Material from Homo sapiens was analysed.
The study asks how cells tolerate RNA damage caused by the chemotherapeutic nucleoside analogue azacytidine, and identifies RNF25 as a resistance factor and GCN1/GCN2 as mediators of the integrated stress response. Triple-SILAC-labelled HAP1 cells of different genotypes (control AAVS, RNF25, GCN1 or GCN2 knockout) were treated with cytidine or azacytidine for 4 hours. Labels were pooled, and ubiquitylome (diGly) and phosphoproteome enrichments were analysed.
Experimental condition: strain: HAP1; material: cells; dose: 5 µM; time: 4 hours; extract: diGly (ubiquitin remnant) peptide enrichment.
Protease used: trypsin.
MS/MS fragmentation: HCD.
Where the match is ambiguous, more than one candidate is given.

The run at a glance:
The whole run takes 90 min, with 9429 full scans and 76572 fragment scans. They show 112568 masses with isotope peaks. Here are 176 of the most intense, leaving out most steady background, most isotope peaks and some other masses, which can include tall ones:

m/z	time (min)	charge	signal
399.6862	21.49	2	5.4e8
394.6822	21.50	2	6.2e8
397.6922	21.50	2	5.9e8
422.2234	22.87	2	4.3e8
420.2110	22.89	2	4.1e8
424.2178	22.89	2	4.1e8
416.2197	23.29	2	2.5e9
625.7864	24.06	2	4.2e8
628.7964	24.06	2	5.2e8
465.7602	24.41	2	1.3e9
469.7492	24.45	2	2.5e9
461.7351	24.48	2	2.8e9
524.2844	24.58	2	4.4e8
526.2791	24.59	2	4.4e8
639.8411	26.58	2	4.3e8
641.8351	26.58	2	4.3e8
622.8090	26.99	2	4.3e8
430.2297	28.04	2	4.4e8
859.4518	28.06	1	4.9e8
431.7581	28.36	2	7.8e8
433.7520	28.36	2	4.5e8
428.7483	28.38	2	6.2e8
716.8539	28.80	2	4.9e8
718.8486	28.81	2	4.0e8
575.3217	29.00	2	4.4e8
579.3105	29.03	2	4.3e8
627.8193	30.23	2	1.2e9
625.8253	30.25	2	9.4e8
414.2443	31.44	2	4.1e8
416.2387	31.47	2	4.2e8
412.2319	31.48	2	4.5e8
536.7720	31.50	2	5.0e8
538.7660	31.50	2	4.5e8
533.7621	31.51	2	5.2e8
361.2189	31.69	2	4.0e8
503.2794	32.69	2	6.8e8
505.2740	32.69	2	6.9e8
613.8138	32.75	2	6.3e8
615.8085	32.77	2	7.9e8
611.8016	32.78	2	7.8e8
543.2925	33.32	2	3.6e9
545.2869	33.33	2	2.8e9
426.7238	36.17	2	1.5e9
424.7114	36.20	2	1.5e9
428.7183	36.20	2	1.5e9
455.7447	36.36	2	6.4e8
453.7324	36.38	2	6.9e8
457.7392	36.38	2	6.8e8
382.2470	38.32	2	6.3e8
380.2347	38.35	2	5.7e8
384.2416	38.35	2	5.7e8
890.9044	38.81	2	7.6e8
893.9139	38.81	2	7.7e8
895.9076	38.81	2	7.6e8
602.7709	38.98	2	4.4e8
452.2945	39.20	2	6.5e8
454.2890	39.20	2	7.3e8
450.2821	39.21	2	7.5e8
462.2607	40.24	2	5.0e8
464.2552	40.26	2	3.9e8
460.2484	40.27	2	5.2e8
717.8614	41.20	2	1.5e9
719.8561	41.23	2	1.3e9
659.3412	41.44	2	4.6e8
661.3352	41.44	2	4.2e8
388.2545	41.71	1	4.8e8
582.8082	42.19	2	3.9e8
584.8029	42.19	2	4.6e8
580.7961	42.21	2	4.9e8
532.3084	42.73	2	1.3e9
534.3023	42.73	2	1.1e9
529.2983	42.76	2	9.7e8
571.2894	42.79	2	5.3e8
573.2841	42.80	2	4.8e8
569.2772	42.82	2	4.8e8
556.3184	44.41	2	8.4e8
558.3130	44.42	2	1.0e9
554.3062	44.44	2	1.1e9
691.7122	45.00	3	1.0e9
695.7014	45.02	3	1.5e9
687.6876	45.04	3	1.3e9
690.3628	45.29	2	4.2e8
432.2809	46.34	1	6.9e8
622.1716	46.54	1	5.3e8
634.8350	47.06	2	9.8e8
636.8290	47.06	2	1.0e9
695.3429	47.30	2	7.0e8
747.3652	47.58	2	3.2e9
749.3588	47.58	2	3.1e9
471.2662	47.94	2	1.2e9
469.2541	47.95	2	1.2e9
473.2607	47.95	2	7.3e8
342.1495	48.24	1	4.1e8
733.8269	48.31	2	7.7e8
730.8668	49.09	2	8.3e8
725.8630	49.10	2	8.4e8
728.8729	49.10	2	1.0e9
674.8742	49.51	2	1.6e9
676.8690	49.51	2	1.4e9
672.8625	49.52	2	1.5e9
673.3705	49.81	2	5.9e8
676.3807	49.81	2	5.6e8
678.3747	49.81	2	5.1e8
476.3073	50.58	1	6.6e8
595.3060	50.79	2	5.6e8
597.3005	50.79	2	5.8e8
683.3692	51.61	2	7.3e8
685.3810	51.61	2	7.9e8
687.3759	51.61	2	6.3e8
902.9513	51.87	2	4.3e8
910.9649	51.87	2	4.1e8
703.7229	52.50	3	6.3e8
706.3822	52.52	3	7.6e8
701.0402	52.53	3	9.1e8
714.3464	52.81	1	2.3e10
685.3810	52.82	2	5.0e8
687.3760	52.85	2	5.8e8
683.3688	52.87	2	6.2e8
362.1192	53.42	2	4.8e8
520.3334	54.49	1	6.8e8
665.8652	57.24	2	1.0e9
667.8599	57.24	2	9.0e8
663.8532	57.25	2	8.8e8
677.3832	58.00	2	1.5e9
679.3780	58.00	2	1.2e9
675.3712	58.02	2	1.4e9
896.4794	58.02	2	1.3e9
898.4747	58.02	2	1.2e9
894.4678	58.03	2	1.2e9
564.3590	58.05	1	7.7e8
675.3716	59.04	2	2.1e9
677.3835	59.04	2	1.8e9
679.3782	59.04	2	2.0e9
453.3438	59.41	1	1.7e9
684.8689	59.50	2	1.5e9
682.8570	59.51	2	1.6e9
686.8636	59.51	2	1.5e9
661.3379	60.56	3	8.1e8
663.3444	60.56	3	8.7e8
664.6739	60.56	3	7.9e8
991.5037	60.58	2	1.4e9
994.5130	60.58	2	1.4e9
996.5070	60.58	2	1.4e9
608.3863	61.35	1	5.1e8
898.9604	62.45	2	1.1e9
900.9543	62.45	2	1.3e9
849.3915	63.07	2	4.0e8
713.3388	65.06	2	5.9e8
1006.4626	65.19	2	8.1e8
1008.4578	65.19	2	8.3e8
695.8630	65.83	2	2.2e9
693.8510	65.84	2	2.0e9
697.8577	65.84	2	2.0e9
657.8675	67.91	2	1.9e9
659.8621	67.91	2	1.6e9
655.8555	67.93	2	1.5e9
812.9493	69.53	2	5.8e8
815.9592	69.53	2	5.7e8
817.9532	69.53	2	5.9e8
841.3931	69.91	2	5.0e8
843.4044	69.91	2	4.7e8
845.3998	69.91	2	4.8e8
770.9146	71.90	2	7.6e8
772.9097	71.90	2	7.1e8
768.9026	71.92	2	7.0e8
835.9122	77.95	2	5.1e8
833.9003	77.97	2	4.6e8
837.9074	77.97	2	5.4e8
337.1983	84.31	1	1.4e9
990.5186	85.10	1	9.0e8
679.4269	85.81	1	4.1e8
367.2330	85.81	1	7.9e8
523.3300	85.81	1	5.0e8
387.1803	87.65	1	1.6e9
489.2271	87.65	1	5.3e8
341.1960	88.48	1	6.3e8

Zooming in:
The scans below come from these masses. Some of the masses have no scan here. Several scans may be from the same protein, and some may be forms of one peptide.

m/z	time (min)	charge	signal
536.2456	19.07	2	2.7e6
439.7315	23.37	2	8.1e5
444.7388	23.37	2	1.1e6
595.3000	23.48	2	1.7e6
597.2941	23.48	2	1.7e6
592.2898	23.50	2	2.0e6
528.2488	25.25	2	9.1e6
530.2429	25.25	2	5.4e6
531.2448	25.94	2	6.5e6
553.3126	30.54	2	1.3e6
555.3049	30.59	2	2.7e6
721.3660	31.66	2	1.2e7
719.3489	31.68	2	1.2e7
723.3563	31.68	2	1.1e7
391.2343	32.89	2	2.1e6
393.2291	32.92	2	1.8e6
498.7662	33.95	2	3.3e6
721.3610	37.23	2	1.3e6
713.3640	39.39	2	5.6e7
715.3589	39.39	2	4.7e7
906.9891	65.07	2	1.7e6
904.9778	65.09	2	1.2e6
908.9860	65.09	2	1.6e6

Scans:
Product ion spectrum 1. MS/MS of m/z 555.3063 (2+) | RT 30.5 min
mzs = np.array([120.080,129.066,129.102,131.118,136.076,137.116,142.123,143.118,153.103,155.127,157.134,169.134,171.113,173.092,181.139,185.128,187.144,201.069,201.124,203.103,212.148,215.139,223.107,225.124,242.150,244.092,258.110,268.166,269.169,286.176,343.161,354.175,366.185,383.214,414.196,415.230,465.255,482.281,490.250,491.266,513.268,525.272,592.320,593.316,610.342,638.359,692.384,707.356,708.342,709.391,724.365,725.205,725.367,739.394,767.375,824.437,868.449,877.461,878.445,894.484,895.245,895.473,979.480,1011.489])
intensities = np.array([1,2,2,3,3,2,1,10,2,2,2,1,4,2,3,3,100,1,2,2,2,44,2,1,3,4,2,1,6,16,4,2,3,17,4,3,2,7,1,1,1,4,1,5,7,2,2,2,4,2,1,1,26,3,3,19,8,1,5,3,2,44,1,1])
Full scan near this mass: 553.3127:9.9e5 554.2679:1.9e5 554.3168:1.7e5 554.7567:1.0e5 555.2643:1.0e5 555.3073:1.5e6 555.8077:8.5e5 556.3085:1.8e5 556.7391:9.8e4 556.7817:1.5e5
Match: TLAVDQVNGGK[+8.0142]
Chance of being right: 0.99
Protein: Coiled-coil domain-containing protein 92 (CCDC92, Q53HC0)
Peaks accounted for: 137.12: y1-H2O, 143.12: int(AV-CO), 155.13: y1, 157.13: int(LA-CO), 171.11: int(AV), 185.13: int(LA), 187.14: a2, 212.15: y2, 215.14: b2, 244.09: int(DQ), 268.17: b3-H2O, 269.17: y3, 286.18: b3, 343.16: int(VDQ), 366.19: y4-NH3, 383.21: y4, 414.20: int(AVDQ), 465.26: y5-NH3, 482.28: y5, 593.32: y6-NH3, 610.34: y6, 707.36: y7-H2O, 708.34: y7-NH3, 709.39: b7-H2O, 725.37: y7, 824.44: y8, 877.46: y9-H2O, 878.45: y9-NH3, 895.47: y9

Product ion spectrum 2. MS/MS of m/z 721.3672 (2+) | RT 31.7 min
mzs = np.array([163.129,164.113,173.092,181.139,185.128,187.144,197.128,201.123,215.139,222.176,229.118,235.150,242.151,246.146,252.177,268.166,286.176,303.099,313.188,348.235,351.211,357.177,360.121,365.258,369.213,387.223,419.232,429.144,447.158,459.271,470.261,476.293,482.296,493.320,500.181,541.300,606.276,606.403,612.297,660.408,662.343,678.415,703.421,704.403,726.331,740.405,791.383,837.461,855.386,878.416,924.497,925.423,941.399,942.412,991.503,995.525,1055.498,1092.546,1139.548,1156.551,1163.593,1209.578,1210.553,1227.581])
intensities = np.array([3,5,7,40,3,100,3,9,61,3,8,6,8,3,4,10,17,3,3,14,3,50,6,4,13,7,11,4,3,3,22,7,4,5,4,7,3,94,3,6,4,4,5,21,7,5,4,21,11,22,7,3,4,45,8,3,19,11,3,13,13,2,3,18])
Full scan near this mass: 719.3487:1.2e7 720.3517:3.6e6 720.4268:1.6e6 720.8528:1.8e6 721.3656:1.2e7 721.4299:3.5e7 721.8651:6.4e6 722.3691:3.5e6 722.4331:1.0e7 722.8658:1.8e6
Match: TLATLSENNM[+15.9949]EAK[+4.0251]
Chance of being right: 0.90
Protein: Large ribosomal subunit protein mL46 (MRPL46, Q9H2W6)
Peaks accounted for: 173.09: int(AT), 185.13: int(LA), 187.14: a2, 197.13: b2-H2O, 201.12: int(LS), 215.14: b2, 222.18: y2, 268.17: b3-H2O, 286.18: b3, 369.21: b4-H2O, 387.22: b4, 482.30: b5-H2O, 612.30: y5, 662.34: y6-CH4SO, 726.33: y6, 791.38: y7-CH4SO, 855.39: y7, 878.42: y8-CH4SO, 942.41: y8, 991.50: y9-CH4SO, 1055.50: y9, 1092.55: y10-CH4SO, 1156.55: y10, 1209.58: y11-H2O, 1210.55: y11-NH3, 1227.58: y11

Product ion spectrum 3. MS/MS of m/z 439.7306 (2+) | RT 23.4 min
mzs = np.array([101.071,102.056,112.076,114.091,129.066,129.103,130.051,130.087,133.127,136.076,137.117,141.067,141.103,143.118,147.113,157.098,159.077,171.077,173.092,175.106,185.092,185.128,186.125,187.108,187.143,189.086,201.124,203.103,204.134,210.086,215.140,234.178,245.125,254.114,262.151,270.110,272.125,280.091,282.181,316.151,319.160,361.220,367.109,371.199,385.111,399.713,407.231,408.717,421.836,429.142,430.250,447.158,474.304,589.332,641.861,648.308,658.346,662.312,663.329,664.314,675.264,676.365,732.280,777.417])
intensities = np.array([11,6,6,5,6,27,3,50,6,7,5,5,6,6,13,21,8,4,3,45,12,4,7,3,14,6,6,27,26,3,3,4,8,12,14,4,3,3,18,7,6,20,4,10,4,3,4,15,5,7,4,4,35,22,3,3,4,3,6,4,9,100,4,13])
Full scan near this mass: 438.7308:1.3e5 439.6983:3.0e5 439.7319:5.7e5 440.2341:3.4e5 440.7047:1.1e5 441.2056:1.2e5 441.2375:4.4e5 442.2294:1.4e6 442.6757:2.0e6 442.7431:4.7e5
Match: TTSDLVSR
Chance of being right: 0.99
Protein: S-adenosylmethionine sensor upstream of mTORC1 (SAMTOR, Q1RMZ1)
Peaks accounted for: 171.08: int(TS-H2O), 175.11: a2, 185.09: b2-H2O, 187.11: int(VS), 189.09: int(TS), 203.10: b2, 245.13: y2-NH3, 262.15: y2, 272.13: b3-H2O, 316.15: int(SDL), 361.22: y3, 474.30: y4, 589.33: y5, 676.37: y6, 777.42: y7

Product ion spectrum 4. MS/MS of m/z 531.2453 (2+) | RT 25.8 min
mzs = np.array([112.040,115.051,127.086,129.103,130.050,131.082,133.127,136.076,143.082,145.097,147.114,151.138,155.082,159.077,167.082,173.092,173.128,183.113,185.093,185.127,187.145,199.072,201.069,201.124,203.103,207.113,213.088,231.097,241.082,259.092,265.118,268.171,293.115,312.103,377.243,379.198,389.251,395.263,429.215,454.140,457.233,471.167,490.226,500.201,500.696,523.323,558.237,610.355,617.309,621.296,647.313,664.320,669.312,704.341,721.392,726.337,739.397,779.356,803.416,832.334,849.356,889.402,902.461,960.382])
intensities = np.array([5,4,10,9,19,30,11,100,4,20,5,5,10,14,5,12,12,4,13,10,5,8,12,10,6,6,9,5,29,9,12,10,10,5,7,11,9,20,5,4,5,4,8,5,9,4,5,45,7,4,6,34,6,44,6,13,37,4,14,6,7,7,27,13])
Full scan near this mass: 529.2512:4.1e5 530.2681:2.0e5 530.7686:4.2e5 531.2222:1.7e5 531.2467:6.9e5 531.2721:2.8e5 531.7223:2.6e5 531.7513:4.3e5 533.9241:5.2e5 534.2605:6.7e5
Match: [+42.0106]-SEVSC[+125.0477]K[+114.0429]K
Chance of being right: 0.90
Protein: Deoxycytidylate deaminase (DCTD, P32321)
Peaks accounted for: 129.10: y1-H2O, 130.05: b1, 147.11: y1, 231.10: a2, 241.08: b2-H2O, 259.09: b2, 389.25: y2, 617.31: y3, 704.34: y4, 803.42: y5

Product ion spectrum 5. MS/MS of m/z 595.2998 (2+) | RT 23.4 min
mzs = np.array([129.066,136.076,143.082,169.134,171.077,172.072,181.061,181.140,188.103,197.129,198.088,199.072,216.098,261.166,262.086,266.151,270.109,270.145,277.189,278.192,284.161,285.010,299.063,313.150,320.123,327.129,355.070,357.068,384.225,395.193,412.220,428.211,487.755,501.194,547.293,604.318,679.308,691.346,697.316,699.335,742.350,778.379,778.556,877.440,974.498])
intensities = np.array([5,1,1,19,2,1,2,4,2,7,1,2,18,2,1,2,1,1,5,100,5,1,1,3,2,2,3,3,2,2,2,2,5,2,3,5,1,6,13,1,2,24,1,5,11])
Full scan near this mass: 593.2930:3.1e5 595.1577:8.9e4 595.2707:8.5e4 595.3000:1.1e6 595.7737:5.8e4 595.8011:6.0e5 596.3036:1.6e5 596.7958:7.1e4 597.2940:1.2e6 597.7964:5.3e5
Match: TNPVSSGPGDPR[+6.0201]
Chance of being right: 0.99
Protein: G protein-regulated inducer of neurite outgrowth 1 (GPRIN1, Q7Z2K8)
Peaks accounted for: 169.13: int(PV-CO), 181.14: y1, 188.10: a2, 197.13: int(PV), 198.09: b2-H2O, 199.07: b2-NH3, 216.10: b2, 261.17: y2-NH3, 266.15: int(PVS-H2O), 270.11: int(PGD), 278.19: y2, 284.16: int(PVS), 313.15: b3, 327.13: int(GPGD), 384.23: a4, 395.19: b4-NH3, 412.22: b4, 428.21: int(PVSSG), 487.76: y10(2+), 547.29: y5, 604.32: y6, 691.35: y7, 778.38: y8, 877.44: y9, 974.50: y10

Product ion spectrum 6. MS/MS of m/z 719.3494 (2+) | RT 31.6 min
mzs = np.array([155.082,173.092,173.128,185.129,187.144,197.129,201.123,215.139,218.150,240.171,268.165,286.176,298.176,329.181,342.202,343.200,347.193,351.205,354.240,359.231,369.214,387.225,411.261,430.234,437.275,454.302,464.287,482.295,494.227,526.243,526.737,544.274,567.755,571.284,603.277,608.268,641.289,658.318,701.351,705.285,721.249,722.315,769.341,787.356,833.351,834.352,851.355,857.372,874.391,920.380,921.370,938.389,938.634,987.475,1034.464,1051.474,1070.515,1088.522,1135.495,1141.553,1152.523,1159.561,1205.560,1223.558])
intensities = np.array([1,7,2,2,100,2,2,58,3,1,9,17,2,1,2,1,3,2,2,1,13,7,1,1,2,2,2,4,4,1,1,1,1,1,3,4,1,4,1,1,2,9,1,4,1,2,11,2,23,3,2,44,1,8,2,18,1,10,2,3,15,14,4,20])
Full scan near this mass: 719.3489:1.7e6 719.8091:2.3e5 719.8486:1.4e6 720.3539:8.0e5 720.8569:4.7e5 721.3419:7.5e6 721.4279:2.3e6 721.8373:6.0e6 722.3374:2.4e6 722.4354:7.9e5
Compared with scan 2, this peptide measures about 4.04 Da lighter. Shared peaks include that scan's b2, b3 and b4. Moved by the same mass: scan 2's y5 to 608.27, y7 to 851.36, y8 to 938.39, y9 to 1051.47, y10 to 1152.52.
Match: TLATLSENNM[+15.9949]EAK
Chance of being right: 0.99
Protein: Large ribosomal subunit protein mL46 (MRPL46, Q9H2W6)
Peaks accounted for: 155.08: int(AT-H2O), 173.09: int(AT), 185.13: int(LA), 187.14: a2, 197.13: b2-H2O, 201.12: y2-NH3, 215.14: b2, 218.15: y2, 268.17: b3-H2O, 286.18: b3, 329.18: y3-H2O, 347.19: y3, 359.23: a4, 369.21: b4-H2O, 387.23: b4, 482.30: b5-H2O, 494.23: y4, 526.24: y9(2+), 544.27: y5-CH4SO, 567.76: y10-H2O(2+), 603.28: y11-H2O(2+), 608.27: y5, 658.32: y6-CH4SO, 705.29: y6-NH3, 722.32: y6, 787.36: y7-CH4SO, 833.35: y7-H2O, 851.36: y7, 874.39: y8-CH4SO, 920.38: y8-H2O, 921.37: y8-NH3, 938.39: y8, 987.48: y9-CH4SO, 1051.47: y9, 1088.52: y10-CH4SO, 1135.50: y10-NH3, 1152.52: y10, 1159.56: y11-CH4SO, 1223.56: y11

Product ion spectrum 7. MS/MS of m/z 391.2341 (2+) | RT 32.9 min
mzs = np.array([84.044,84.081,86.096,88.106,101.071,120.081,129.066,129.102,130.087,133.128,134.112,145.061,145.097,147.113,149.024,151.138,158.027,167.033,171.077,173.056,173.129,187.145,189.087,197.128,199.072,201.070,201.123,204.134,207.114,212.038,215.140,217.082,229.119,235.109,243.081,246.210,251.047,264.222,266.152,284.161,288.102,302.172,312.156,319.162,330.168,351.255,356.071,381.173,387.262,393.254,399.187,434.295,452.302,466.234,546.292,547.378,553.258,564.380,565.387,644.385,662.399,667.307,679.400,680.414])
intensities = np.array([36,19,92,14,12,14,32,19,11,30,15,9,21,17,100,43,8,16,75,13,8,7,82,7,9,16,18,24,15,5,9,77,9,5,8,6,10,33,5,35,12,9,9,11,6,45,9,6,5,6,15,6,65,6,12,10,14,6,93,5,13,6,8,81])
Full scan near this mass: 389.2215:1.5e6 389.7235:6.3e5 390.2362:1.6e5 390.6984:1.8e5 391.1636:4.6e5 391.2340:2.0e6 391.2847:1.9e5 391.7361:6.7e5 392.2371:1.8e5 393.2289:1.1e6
Match: TDLTSLK[+4.0251]
Chance of being right: 0.99
Protein: G protein-regulated inducer of neurite outgrowth 1 (GPRIN1, Q7Z2K8)
Peaks accounted for: 86.10: imm L/I, 133.13: y1-H2O, 134.11: y1-NH3, 151.14: y1, 173.13: int(SL-CO), 187.15: int(LT-CO), 189.09: a2, 197.13: int(LT-H2O), 199.07: b2-H2O, 201.12: int(SL), 215.14: int(LT), 217.08: b2, 229.12: int(DL), 246.21: y2-H2O, 264.22: y2, 302.17: a3, 312.16: b3-H2O, 330.17: b3, 351.26: y3, 434.30: y4-H2O, 452.30: y4, 547.38: y5-H2O, 565.39: y5, 662.40: y6-H2O, 680.41: y6

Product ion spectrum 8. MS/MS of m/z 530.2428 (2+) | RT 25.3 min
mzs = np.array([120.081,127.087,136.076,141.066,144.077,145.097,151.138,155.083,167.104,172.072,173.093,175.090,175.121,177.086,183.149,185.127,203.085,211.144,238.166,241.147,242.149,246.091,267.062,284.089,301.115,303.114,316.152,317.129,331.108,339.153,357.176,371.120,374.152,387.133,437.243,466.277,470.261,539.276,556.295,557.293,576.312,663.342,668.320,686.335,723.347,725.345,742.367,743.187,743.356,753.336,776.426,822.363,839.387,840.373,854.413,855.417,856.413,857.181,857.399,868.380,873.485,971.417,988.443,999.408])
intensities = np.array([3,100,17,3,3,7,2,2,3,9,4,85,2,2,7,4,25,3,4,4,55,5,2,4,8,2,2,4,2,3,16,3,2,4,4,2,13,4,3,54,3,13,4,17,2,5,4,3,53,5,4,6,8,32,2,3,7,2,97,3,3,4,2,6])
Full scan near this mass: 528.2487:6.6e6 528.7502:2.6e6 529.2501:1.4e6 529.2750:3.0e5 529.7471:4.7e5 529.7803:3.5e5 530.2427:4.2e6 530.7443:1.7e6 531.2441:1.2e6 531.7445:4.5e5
Match: AMNGESLDGR[+10.0083]
Chance of being right: 0.99
Protein: RNA-binding protein 3 (RBM3, P98179)
Peaks accounted for: 144.08: int(NG-CO), 172.07: int(NG), 175.09: a2, 185.13: y1, 203.09: b2, 242.15: y2, 246.09: int(MN), 301.12: int(NGE), 303.11: int(MNG), 316.15: int(SLD), 317.13: b3, 357.18: y3, 374.15: b4, 470.26: y4, 539.28: y5-H2O, 557.29: y5, 668.32: y6-H2O, 686.34: y6, 725.35: y7-H2O, 743.36: y7, 839.39: y8-H2O, 840.37: y8-NH3, 857.40: y8, 971.42: y9-NH3, 988.44: y9

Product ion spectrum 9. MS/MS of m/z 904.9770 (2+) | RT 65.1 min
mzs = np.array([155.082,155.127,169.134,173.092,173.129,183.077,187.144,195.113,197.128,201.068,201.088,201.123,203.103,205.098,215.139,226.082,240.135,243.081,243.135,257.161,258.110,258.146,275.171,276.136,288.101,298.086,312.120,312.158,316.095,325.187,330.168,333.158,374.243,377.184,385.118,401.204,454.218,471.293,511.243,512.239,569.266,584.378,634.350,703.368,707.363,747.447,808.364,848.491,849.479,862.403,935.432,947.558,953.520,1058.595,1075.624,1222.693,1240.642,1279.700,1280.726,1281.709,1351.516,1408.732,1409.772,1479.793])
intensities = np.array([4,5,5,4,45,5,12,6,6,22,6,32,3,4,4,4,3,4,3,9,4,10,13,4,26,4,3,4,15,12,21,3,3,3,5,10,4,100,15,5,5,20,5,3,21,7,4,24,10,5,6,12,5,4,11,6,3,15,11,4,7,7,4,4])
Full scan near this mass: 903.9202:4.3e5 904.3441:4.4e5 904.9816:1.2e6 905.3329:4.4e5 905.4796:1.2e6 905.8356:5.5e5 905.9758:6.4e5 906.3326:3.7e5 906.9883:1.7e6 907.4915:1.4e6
Match: SLEAEGFQVTYLPVQK
Chance of being right: 0.99
Protein: Cysteine desulfurase (NFS1, Q9Y697)
Peaks accounted for: 169.13: int(PV-CO), 173.09: int(EA-CO), 173.13: a2, 183.08: int(EA-H2O), 197.13: int(PV), 201.09: int(EA), 201.12: b2, 205.10: int(GF), 215.14: int(LE-CO), 243.14: int(LE), 257.16: y2-H2O, 258.11: int(AEG), 258.15: y2-NH3, 275.17: y2, 276.14: int(FQ), 312.16: b3-H2O, 325.19: int(PVQ), 330.17: b3, 333.16: int(GFQ), 374.24: y3, 401.20: b4, 471.29: y4, 512.24: b5-H2O, 569.27: b6-H2O, 584.38: y5, 747.45: y6, 848.49: y7, 862.40: b8, 947.56: y8, 1058.60: y9-NH3, 1075.62: y9, 1222.69: y10, 1279.70: y11, 1408.73: y12, 1479.79: y13

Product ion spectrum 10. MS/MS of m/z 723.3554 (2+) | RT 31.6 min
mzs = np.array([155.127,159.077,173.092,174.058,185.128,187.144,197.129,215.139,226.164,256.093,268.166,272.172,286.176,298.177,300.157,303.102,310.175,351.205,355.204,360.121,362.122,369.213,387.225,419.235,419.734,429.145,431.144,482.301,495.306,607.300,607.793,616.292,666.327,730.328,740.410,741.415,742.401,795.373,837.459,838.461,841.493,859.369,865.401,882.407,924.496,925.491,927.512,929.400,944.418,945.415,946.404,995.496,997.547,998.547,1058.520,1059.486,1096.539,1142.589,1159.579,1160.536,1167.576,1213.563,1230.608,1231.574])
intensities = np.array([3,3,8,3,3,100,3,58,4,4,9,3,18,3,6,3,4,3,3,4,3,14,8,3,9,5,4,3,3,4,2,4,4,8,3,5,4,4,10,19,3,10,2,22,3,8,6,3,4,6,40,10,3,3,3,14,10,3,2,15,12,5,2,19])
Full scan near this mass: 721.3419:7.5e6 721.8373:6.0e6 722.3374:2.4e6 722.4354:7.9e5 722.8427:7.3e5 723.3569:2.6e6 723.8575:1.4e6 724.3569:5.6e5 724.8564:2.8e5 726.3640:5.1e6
Compared with scan 6, this peptide measures about 8.01 Da heavier. Shared peaks include that scan's b2, b3 and b4. Moved by the same mass: scan 6's y2 to 226.16, y3 to 355.20, y5 to 616.29, y6 to 730.33, y7 to 859.37.
Match: TLATLSENNM[+15.9949]EAK[+8.0142]
Chance of being right: 0.99
Protein: Large ribosomal subunit protein mL46 (MRPL46, Q9H2W6)
Peaks accounted for: 155.13: y1, 173.09: int(AT), 185.13: int(LA), 187.14: a2, 197.13: b2-H2O, 215.14: b2, 226.16: y2, 268.17: b3-H2O, 286.18: b3, 355.20: y3, 369.21: b4-H2O, 387.23: b4, 482.30: b5-H2O, 616.29: y5, 666.33: y6-CH4SO, 730.33: y6, 795.37: y7-CH4SO, 859.37: y7, 882.41: y8-CH4SO, 946.40: y8, 1059.49: y9, 1096.54: y10-CH4SO, 1160.54: y10, 1167.58: y11-CH4SO, 1213.56: y11-H2O, 1231.57: y11

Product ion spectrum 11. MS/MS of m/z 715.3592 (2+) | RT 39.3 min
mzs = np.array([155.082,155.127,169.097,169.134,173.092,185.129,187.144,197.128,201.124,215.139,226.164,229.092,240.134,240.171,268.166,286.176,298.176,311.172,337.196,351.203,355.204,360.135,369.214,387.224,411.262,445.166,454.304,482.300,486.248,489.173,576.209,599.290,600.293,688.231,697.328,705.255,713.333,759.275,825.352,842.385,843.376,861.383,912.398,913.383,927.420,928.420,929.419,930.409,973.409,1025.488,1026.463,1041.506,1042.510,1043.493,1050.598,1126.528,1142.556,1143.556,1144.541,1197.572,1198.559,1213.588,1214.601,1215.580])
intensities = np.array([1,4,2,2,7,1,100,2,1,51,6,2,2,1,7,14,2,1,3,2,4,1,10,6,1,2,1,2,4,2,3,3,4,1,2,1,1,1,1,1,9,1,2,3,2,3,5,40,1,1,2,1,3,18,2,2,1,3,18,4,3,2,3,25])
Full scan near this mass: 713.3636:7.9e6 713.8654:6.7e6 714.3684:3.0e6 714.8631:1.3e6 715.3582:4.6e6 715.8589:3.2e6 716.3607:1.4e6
Relative to scan 10, this peptide measures about 15.99 Da lighter. The peaks in common include scan 10's b2, b3, b4, y1, y2 and y3. Moved by the same mass: that scan's y5 to 600.29, y7 to 843.38, y8 to 930.41, y9 to 1043.49, y10 to 1144.54.
Match: TLATLSENNMEAK[+8.0142]
Chance of being right: 0.99
Protein: Large ribosomal subunit protein mL46 (MRPL46, Q9H2W6)
Peaks accounted for: 155.08: int(AT-H2O), 155.13: y1, 173.09: int(AT), 185.13: int(LA), 187.14: a2, 197.13: b2-H2O, 201.12: int(LS), 215.14: b2, 226.16: y2, 229.09: int(NN), 268.17: b3-H2O, 286.18: b3, 337.20: y3-H2O, 355.20: y3, 360.14: int(NNM), 369.21: b4-H2O, 387.22: b4, 445.17: int(SENN), 482.30: b5-H2O, 486.25: y4, 489.17: int(ENNM), 599.29: y11-H2O(2+), 600.29: y5, 843.38: y7, 912.40: y8-H2O, 913.38: y8-NH3, 930.41: y8, 1025.49: y9-H2O, 1026.46: y9-NH3, 1043.49: y9, 1126.53: y10-H2O, 1144.54: y10, 1197.57: y11-H2O, 1198.56: y11-NH3, 1215.58: y11

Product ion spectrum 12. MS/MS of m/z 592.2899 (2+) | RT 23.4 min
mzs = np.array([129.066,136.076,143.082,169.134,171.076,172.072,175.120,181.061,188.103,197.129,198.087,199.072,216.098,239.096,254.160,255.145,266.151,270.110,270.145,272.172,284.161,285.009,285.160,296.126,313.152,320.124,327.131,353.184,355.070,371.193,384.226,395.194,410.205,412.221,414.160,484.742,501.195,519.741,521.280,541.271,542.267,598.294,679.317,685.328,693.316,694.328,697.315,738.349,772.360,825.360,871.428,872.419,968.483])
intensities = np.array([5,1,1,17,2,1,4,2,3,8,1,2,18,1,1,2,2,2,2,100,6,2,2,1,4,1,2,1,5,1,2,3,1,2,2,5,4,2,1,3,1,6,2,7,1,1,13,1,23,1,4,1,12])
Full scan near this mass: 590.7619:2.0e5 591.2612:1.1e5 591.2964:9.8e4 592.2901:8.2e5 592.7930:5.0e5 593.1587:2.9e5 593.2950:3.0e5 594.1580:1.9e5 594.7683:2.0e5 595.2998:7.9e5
Relative to scan 5, this peptide measures about 6.02 Da lighter. Shared peaks include that scan's b2, b3 and b4. Moved by the same mass: that scan's y1 to 175.12, y2 to 272.17, y5 to 541.27, y6 to 598.29, y7 to 685.33.
Match: TNPVSSGPGDPR
Chance of being right: 0.99
Protein: G protein-regulated inducer of neurite outgrowth 1 (GPRIN1, Q7Z2K8)
Peaks accounted for: 169.13: int(PV-CO), 175.12: y1, 188.10: a2, 197.13: int(PV), 198.09: b2-H2O, 199.07: b2-NH3, 216.10: b2, 254.16: y2-H2O, 255.15: y2-NH3, 266.15: int(PVS-H2O), 270.11: int(PGD), 272.17: y2, 284.16: int(PVS), 285.16: a3, 296.13: b3-NH3, 313.15: b3, 327.13: int(GPGD), 371.19: int(PVSS), 384.23: a4, 395.19: b4-NH3, 412.22: b4, 484.74: y10(2+), 541.27: y5, 598.29: y6, 685.33: y7, 772.36: y8, 871.43: y9, 968.48: y10

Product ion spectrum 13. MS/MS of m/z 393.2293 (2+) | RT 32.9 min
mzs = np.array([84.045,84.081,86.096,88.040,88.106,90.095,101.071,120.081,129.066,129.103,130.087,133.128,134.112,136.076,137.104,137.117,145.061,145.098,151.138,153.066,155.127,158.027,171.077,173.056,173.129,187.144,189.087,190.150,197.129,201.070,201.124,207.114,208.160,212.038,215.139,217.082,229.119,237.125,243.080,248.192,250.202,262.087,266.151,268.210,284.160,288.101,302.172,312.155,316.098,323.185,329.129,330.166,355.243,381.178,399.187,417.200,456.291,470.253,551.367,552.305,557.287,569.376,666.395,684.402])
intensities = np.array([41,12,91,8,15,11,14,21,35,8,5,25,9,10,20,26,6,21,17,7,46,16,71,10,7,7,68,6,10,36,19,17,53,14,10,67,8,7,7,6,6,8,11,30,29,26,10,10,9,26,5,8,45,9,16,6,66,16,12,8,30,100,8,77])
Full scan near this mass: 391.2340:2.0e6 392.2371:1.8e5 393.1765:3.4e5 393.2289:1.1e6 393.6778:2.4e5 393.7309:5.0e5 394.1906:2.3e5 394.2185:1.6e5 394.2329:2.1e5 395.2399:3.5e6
Compared with scan 7, this peptide measures about 3.99 Da heavier. The peaks in common include that scan's b2 and b3. Moved by the same mass: that scan's y1 to 155.13, y2 to 268.21, y3 to 355.24, y4 to 456.29, y5 to 569.38.
Match: TDLTSLK[+8.0142]
Chance of being right: 0.99
Protein: G protein-regulated inducer of neurite outgrowth 1 (GPRIN1, Q7Z2K8)
Peaks accounted for: 86.10: imm L/I, 88.04: imm D, 137.12: y1-H2O, 155.13: y1, 173.13: int(SL-CO), 187.14: int(LT-CO), 189.09: a2, 197.13: int(LT-H2O), 201.12: int(SL), 215.14: int(LT), 217.08: b2, 229.12: int(DL), 250.20: y2-H2O, 268.21: y2, 302.17: a3, 312.16: b3-H2O, 330.17: b3, 355.24: y3, 417.20: int(DLTS), 456.29: y4, 551.37: y5-H2O, 569.38: y5, 666.40: y6-H2O, 684.40: y6

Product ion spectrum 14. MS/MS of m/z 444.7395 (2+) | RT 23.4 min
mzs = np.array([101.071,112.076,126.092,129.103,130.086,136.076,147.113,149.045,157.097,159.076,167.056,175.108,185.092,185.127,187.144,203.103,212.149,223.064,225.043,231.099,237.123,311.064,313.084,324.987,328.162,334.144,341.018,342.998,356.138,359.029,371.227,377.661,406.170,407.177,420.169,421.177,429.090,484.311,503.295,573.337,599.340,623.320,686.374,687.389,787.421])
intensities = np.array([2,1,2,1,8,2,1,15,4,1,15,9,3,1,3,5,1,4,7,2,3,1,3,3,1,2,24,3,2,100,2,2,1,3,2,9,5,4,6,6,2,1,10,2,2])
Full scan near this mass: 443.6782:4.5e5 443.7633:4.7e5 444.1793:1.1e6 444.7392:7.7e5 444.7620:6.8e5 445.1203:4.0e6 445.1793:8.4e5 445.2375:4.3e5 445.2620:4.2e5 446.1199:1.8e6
Against scan 3, the neutral mass is about 10.02 Da heavier. Recurring here: that scan's b2. Shifted by that mass: that scan's y4 to 484.31, y5 to 599.34, y6 to 686.37, y7 to 787.42.
Match: TTSDLVSR[+10.0083]
Chance of being right: 0.90
Protein: S-adenosylmethionine sensor upstream of mTORC1 (SAMTOR, Q1RMZ1)
Peaks accounted for: 175.11: a2, 185.09: b2-H2O, 185.13: y1, 203.10: b2, 371.23: y3, 484.31: y4, 599.34: y5, 686.37: y6, 787.42: y7

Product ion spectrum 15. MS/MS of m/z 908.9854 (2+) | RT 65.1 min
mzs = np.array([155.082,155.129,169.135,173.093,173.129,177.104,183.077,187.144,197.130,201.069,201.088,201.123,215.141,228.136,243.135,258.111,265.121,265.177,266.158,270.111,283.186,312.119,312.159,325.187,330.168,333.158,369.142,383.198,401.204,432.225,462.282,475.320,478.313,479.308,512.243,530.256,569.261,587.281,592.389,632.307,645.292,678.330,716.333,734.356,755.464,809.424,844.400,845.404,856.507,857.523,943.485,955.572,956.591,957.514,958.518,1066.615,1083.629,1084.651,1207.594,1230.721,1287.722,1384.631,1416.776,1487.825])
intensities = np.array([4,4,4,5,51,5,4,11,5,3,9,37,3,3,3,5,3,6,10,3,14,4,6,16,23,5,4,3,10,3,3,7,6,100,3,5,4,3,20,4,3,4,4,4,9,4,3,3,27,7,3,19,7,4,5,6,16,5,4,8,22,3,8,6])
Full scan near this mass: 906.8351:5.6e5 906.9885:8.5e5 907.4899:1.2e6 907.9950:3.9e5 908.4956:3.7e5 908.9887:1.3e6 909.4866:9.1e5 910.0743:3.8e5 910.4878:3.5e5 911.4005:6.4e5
Against scan 9, this peptide measures about 8.02 Da heavier. The peaks in common include that scan's b2, b3 and b4. Moved by the same mass: scan 9's y2 to 283.19, y4 to 479.31, y5 to 592.39, y6 to 755.46, y7 to 856.51.
Match: SLEAEGFQVTYLPVQK[+8.0142]
Chance of being right: 0.99
Protein: Cysteine desulfurase (NFS1, Q9Y697)
Peaks accounted for: 155.13: y1, 169.14: int(PV-CO), 173.09: int(EA-CO), 173.13: a2, 183.08: int(EA-H2O), 197.13: int(PV), 201.09: int(EA), 201.12: b2, 215.14: int(LE-CO), 228.14: int(QV), 243.14: int(LE), 258.11: int(AEG), 265.12: int(TY), 265.18: y2-H2O, 266.16: y2-NH3, 283.19: y2, 312.16: b3-H2O, 325.19: int(PVQ), 330.17: b3, 333.16: int(GFQ), 383.20: b4-H2O, 401.20: b4, 432.23: int(GFQV), 462.28: y4-NH3, 479.31: y4, 512.24: b5-H2O, 569.26: b6-H2O, 592.39: y5, 716.33: b7-H2O, 755.46: y6, 844.40: b8-H2O, 845.40: b8-H2O 13C, 856.51: y7, 955.57: y8, 1066.62: y9-NH3, 1083.63: y9, 1230.72: y10, 1287.72: y11, 1416.78: y12, 1487.83: y13

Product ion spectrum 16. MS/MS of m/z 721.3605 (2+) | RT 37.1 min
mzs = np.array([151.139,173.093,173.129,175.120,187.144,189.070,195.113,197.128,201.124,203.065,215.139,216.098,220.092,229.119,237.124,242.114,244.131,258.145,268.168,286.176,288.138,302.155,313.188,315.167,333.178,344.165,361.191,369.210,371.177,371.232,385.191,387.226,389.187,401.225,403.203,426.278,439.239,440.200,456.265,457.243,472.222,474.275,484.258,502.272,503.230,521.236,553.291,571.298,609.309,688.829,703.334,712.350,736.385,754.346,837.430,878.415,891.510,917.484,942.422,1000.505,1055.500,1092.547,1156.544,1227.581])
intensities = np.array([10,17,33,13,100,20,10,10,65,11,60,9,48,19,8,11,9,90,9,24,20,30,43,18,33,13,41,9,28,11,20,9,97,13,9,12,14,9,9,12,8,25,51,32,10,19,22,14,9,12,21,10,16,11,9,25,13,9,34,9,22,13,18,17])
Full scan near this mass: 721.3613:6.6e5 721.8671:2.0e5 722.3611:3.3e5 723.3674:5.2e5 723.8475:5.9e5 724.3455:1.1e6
The same precursor as scan 2, but 5 min later. The peaks in common include that scan's b2, b3, b4, y8, y9, y10 and y11.
Match: TLATLSENNM[+15.9949]EAK[+4.0251]
Chance of being right: 0.70
Protein: Large ribosomal subunit protein mL46 (MRPL46, Q9H2W6), if the peptide is right
Peaks accounted for: 151.14: y1, 187.14: a2, 197.13: b2-H2O, 215.14: b2, 268.17: b3-H2O, 286.18: b3, 369.21: b4-H2O, 387.23: b4, 712.35: p-H2O(2+), 878.42: y8-CH4SO, 942.42: y8, 1055.50: y9, 1092.55: y10-CH4SO, 1156.54: y10, 1227.58: y11

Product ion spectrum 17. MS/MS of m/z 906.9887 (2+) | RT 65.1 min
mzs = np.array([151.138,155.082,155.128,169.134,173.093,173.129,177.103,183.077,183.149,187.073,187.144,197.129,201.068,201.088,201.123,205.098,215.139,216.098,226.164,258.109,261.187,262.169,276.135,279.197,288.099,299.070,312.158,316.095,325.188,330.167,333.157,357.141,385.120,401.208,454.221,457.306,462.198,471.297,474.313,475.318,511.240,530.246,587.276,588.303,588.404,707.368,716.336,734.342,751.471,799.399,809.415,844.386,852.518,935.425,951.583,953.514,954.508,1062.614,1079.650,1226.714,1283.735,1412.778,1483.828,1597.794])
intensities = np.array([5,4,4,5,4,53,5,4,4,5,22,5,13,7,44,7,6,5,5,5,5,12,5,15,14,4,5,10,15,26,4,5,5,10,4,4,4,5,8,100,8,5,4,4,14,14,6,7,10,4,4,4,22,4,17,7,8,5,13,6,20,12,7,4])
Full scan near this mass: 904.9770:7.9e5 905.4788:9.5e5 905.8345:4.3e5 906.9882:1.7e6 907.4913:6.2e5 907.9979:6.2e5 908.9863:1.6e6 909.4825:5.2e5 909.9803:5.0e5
Against scan 9, this peptide measures about 4.02 Da heavier. Recurring here: that scan's b2, b3 and b4. Moved by the same mass: that scan's y2 to 279.20, y4 to 475.32, y5 to 588.40, y6 to 751.47, y7 to 852.52.
Match: SLEAEGFQVTYLPVQK[+4.0251]
Chance of being right: 0.99
Protein: Cysteine desulfurase (NFS1, Q9Y697)
Peaks accounted for: 151.14: y1, 169.13: int(PV-CO), 173.09: int(EA-CO), 173.13: a2, 177.10: int(GF-CO), 183.08: int(EA-H2O), 187.07: int(EG), 197.13: int(PV), 201.09: int(EA), 201.12: b2, 205.10: int(GF), 258.11: int(AEG), 261.19: y2-H2O, 262.17: y2-NH3, 276.14: int(FQ), 279.20: y2, 312.16: b3-H2O, 325.19: int(PVQ), 330.17: b3, 333.16: int(GFQ), 401.21: b4, 457.31: y4-H2O, 462.20: int(EGFQ), 475.32: y4, 530.25: b5, 587.28: b6, 588.40: y5, 716.34: b7-H2O, 734.34: b7, 751.47: y6, 844.39: b8-H2O, 852.52: y7, 951.58: y8, 1062.61: y9-NH3, 1079.65: y9, 1226.71: y10, 1283.74: y11, 1412.78: y12, 1483.83: y13

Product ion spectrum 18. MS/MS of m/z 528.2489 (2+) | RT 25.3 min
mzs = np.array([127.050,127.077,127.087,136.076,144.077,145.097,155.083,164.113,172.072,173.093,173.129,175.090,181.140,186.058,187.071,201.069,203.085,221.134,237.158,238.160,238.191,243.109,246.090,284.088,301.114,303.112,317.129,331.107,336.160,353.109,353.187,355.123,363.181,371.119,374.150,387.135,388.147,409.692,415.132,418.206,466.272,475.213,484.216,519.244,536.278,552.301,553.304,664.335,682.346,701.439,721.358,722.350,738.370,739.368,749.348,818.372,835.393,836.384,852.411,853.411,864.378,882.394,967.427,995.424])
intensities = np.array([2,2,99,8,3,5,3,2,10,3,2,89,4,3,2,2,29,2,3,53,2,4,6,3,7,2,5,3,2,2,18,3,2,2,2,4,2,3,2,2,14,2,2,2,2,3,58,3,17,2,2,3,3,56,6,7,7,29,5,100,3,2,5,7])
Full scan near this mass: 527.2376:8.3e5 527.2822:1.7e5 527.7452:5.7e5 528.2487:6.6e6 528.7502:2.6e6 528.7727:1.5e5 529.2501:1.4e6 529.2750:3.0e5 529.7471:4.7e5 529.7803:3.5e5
Compared with scan 8, the neutral mass is about 3.99 Da lighter. Shared peaks include scan 8's b2, b3 and b4. Shifted by that mass: scan 8's y1 to 181.14, y2 to 238.16, y3 to 353.19, y4 to 466.27, y5 to 553.30.
Match: AMNGESLDGR[+6.0201]
Chance of being right: 0.99
Protein: RNA-binding protein 3 (RBM3, P98179)
Peaks accounted for: 144.08: int(NG-CO), 164.11: y1-NH3, 172.07: int(NG), 175.09: a2, 181.14: y1, 187.07: int(GE), 203.09: b2, 221.13: y2-NH3, 238.16: y2, 246.09: int(MN), 301.11: int(NGE), 303.11: int(MNG), 317.13: b3, 336.16: y3-NH3, 353.19: y3, 374.15: b4, 388.15: int(NGES), 418.21: y8-H2O(2+), 466.27: y4, 484.22: y9-NH3(2+), 519.24: p-H2O(2+), 536.28: y5-NH3, 553.30: y5, 664.34: y6-H2O, 682.35: y6, 721.36: y7-H2O, 739.37: y7, 835.39: y8-H2O, 836.38: y8-NH3, 853.41: y8, 967.43: y9-NH3

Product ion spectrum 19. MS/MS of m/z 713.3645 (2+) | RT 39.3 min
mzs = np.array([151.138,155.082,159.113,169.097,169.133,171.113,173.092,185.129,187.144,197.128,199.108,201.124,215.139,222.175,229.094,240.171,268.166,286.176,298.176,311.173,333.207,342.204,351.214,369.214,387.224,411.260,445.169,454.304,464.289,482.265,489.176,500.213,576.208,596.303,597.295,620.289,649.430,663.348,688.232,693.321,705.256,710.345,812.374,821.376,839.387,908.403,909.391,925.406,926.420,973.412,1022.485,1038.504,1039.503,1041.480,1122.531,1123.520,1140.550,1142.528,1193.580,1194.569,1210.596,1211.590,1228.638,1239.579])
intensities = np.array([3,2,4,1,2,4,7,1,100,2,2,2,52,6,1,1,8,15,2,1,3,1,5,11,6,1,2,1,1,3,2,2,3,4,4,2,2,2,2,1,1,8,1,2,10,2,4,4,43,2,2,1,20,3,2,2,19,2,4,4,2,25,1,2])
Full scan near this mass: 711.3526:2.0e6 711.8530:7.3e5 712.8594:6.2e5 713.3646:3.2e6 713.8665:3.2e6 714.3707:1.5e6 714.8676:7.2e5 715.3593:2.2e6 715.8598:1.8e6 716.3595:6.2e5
Compared with scan 2, this peptide measures about 16.01 Da lighter. Shared peaks include that scan's b2, b3, b4 and y2. Moved by the same mass: that scan's y5 to 596.30, y7 to 839.39, y8 to 926.42, y9 to 1039.50, y10 to 1140.55.
Match: TLATLSENNMEAK[+4.0251]
Chance of being right: 0.99
Protein: Large ribosomal subunit protein mL46 (MRPL46, Q9H2W6)
Peaks accounted for: 151.14: y1, 155.08: int(AT-H2O), 173.09: int(AT), 185.13: int(LA), 187.14: a2, 197.13: b2-H2O, 201.12: int(LS), 215.14: b2, 222.18: y2, 229.09: int(NN), 268.17: b3-H2O, 286.18: b3, 333.21: y3-H2O, 369.21: b4-H2O, 387.22: b4, 445.17: int(SENN), 489.18: int(ENNM), 596.30: y5, 597.30: y11-H2O(2+), 693.32: y6-NH3, 710.35: y6, 821.38: y7-H2O, 839.39: y7, 908.40: y8-H2O, 909.39: y8-NH3, 926.42: y8, 1022.49: y9-NH3, 1039.50: y9, 1122.53: y10-H2O, 1123.52: y10-NH3, 1140.55: y10, 1193.58: y11-H2O, 1194.57: y11-NH3, 1211.59: y11

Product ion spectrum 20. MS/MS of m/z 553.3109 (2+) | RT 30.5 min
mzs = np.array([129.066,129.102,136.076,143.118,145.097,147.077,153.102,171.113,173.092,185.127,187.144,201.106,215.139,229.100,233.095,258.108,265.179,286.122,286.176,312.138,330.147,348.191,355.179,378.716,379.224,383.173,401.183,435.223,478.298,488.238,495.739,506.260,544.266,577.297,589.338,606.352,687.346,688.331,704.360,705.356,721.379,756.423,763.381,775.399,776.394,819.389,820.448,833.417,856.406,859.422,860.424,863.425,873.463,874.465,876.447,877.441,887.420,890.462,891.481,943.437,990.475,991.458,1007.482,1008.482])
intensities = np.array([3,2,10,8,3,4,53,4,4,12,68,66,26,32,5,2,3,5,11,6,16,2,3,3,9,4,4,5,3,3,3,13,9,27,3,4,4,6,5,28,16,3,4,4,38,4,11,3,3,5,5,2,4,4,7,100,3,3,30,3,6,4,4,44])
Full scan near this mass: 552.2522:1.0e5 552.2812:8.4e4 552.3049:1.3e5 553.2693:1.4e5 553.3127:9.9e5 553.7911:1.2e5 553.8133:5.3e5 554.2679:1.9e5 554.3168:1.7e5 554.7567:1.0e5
Compared with scan 1, the neutral mass is about 3.99 Da lighter. Recurring here: scan 1's b2 and b3. Shifted by that mass: that scan's y3 to 265.18, y4 to 379.22, y5 to 478.30, y6 to 606.35, y7 to 721.38.
Match: TLAVDQVNGGK[+4.0251]
Chance of being right: 0.99
Protein: Coiled-coil domain-containing protein 92 (CCDC92, Q53HC0)
Peaks accounted for: 187.14: a2, 215.14: b2, 265.18: y3, 286.18: b3, 379.22: y4, 478.30: y5, 606.35: y6, 721.38: y7, 820.45: y8, 874.47: y9-NH3, 891.48: y9

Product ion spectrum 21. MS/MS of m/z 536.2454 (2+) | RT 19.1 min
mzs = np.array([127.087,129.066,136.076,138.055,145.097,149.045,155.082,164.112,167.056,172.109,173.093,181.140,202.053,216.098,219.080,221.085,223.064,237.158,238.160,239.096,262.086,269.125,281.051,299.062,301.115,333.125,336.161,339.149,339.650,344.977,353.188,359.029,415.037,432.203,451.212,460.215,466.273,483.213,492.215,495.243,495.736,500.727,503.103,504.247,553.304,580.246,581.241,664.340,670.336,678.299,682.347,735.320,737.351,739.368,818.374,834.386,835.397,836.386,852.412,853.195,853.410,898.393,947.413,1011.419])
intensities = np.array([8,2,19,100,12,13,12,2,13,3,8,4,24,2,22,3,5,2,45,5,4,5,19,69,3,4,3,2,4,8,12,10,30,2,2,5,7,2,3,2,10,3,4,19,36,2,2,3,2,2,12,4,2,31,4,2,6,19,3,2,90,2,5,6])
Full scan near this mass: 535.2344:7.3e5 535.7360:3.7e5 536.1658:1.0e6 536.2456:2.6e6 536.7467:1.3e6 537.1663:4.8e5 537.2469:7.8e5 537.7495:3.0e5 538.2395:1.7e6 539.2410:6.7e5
Compared with scan 18, the neutral mass is about 15.99 Da heavier. Shared peaks include that scan's y1, y2, y3, y4, y5, y6, y7 and y8. Moved by the same mass: scan 18's b2 to 219.08, b3 to 333.13.
Match: AM[+15.9949]NGESLDGR[+6.0201]
Chance of being right: 0.99
Protein: RNA-binding protein 3 (RBM3, P98179)
Peaks accounted for: 155.08: b2-CH4SO, 164.11: y1-NH3, 181.14: y1, 219.08: b2, 238.16: y2, 269.13: b3-CH4SO, 301.12: int(NGE), 333.13: b3, 336.16: y3-NH3, 353.19: y3, 466.27: y4, 492.22: y9-NH3(2+), 500.73: y9(2+), 504.25: p-CH4SO(2+), 553.30: y5, 664.34: y6-H2O, 682.35: y6, 739.37: y7, 835.40: y8-H2O, 836.39: y8-NH3, 853.41: y8

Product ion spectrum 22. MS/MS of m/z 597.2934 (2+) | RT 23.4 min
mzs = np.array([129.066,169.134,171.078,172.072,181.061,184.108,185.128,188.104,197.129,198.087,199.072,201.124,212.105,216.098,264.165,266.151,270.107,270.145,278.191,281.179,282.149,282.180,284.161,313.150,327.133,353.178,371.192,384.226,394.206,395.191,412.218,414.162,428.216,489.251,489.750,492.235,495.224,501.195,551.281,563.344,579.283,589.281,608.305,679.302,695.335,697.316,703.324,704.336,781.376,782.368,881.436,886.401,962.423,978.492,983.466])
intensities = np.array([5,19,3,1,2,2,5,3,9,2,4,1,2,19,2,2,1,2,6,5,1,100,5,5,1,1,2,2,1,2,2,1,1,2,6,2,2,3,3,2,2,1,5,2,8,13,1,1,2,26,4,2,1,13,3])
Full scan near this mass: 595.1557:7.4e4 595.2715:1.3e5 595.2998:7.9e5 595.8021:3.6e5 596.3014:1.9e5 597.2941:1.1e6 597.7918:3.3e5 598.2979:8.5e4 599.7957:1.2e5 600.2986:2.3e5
Relative to scan 12, the neutral mass is about 10.01 Da heavier. Recurring here: scan 12's b2, b3 and b4. Moved by the same mass: that scan's y1 to 185.13, y2 to 282.18, y5 to 551.28, y6 to 608.31, y7 to 695.34.
Match: TNPVSSGPGDPR[+10.0083]
Chance of being right: 0.99
Protein: G protein-regulated inducer of neurite outgrowth 1 (GPRIN1, Q7Z2K8)
Peaks accounted for: 169.13: int(PV-CO), 184.11: int(NP-CO), 185.13: y1, 188.10: a2, 197.13: int(PV), 198.09: b2-H2O, 199.07: b2-NH3, 212.11: int(NP), 216.10: b2, 266.15: int(PVS-H2O), 270.11: int(PGD), 282.18: y2, 284.16: int(PVS), 313.15: b3, 327.13: int(GPGD), 371.19: int(PVSS), 384.23: a4, 394.21: b4-H2O, 395.19: b4-NH3, 412.22: b4, 428.22: int(PVSSG), 489.75: y10(2+), 551.28: y5, 608.31: y6, 695.34: y7, 782.37: y8, 881.44: y9, 978.49: y10

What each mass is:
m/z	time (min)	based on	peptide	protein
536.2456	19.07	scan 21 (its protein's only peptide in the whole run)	AM[+15.9949]NGESLDGR[+6.0201]	RBM3 (rests on one peptide)
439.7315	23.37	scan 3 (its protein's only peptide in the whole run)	TTSDLVSR	SAMTOR (rests on one peptide)
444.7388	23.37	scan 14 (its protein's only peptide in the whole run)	TTSDLVSR[+10.0083]	SAMTOR (rests on one peptide)
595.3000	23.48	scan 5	TNPVSSGPGDPR[+6.0201]	GPRIN1
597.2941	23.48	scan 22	TNPVSSGPGDPR[+10.0083]	GPRIN1
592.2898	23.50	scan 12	TNPVSSGPGDPR	GPRIN1
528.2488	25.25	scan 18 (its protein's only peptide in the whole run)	AMNGESLDGR[+6.0201]	RBM3 (rests on one peptide)
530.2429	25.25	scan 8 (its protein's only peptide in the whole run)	AMNGESLDGR[+10.0083]	RBM3 (rests on one peptide)
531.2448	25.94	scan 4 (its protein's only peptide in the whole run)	[+42.0106]-SEVSC[+125.0477]K[+114.0429]K	DCTD (rests on one peptide)
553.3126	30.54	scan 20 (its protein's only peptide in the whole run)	TLAVDQVNGGK[+4.0251]	CCDC92 (rests on one peptide)
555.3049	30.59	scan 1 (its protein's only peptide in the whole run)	TLAVDQVNGGK[+8.0142]	CCDC92 (rests on one peptide)
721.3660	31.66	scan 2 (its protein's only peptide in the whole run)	TLATLSENNM[+15.9949]EAK[+4.0251]	MRPL46 (rests on one peptide)
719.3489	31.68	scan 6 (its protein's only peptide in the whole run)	TLATLSENNM[+15.9949]EAK	MRPL46 (rests on one peptide)
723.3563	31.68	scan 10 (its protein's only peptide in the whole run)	TLATLSENNM[+15.9949]EAK[+8.0142]	MRPL46 (rests on one peptide)
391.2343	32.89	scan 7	TDLTSLK[+4.0251]	GPRIN1
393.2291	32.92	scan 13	TDLTSLK[+8.0142]	GPRIN1
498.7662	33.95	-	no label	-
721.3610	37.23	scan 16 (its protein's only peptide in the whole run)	TLATLSENNM[+15.9949]EAK[+4.0251] (uncertain)	MRPL46, if the peptide is right (rests on one peptide)
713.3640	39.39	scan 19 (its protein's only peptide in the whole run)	TLATLSENNMEAK[+4.0251]	MRPL46 (rests on one peptide)
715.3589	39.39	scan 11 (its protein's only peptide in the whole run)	TLATLSENNMEAK[+8.0142]	MRPL46 (rests on one peptide)
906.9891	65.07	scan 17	SLEAEGFQVTYLPVQK[+4.0251]	NFS1
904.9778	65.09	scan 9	SLEAEGFQVTYLPVQK	NFS1
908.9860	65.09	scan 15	SLEAEGFQVTYLPVQK[+8.0142]	NFS1

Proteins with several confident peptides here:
- Scans 5, 7, 12, 13 and 22: 2 peptides of G protein-regulated inducer of neurite outgrowth 1 (GPRIN1, Q7Z2K8). These scans cover residues 400-406 and 487-498 of its 1008 residues.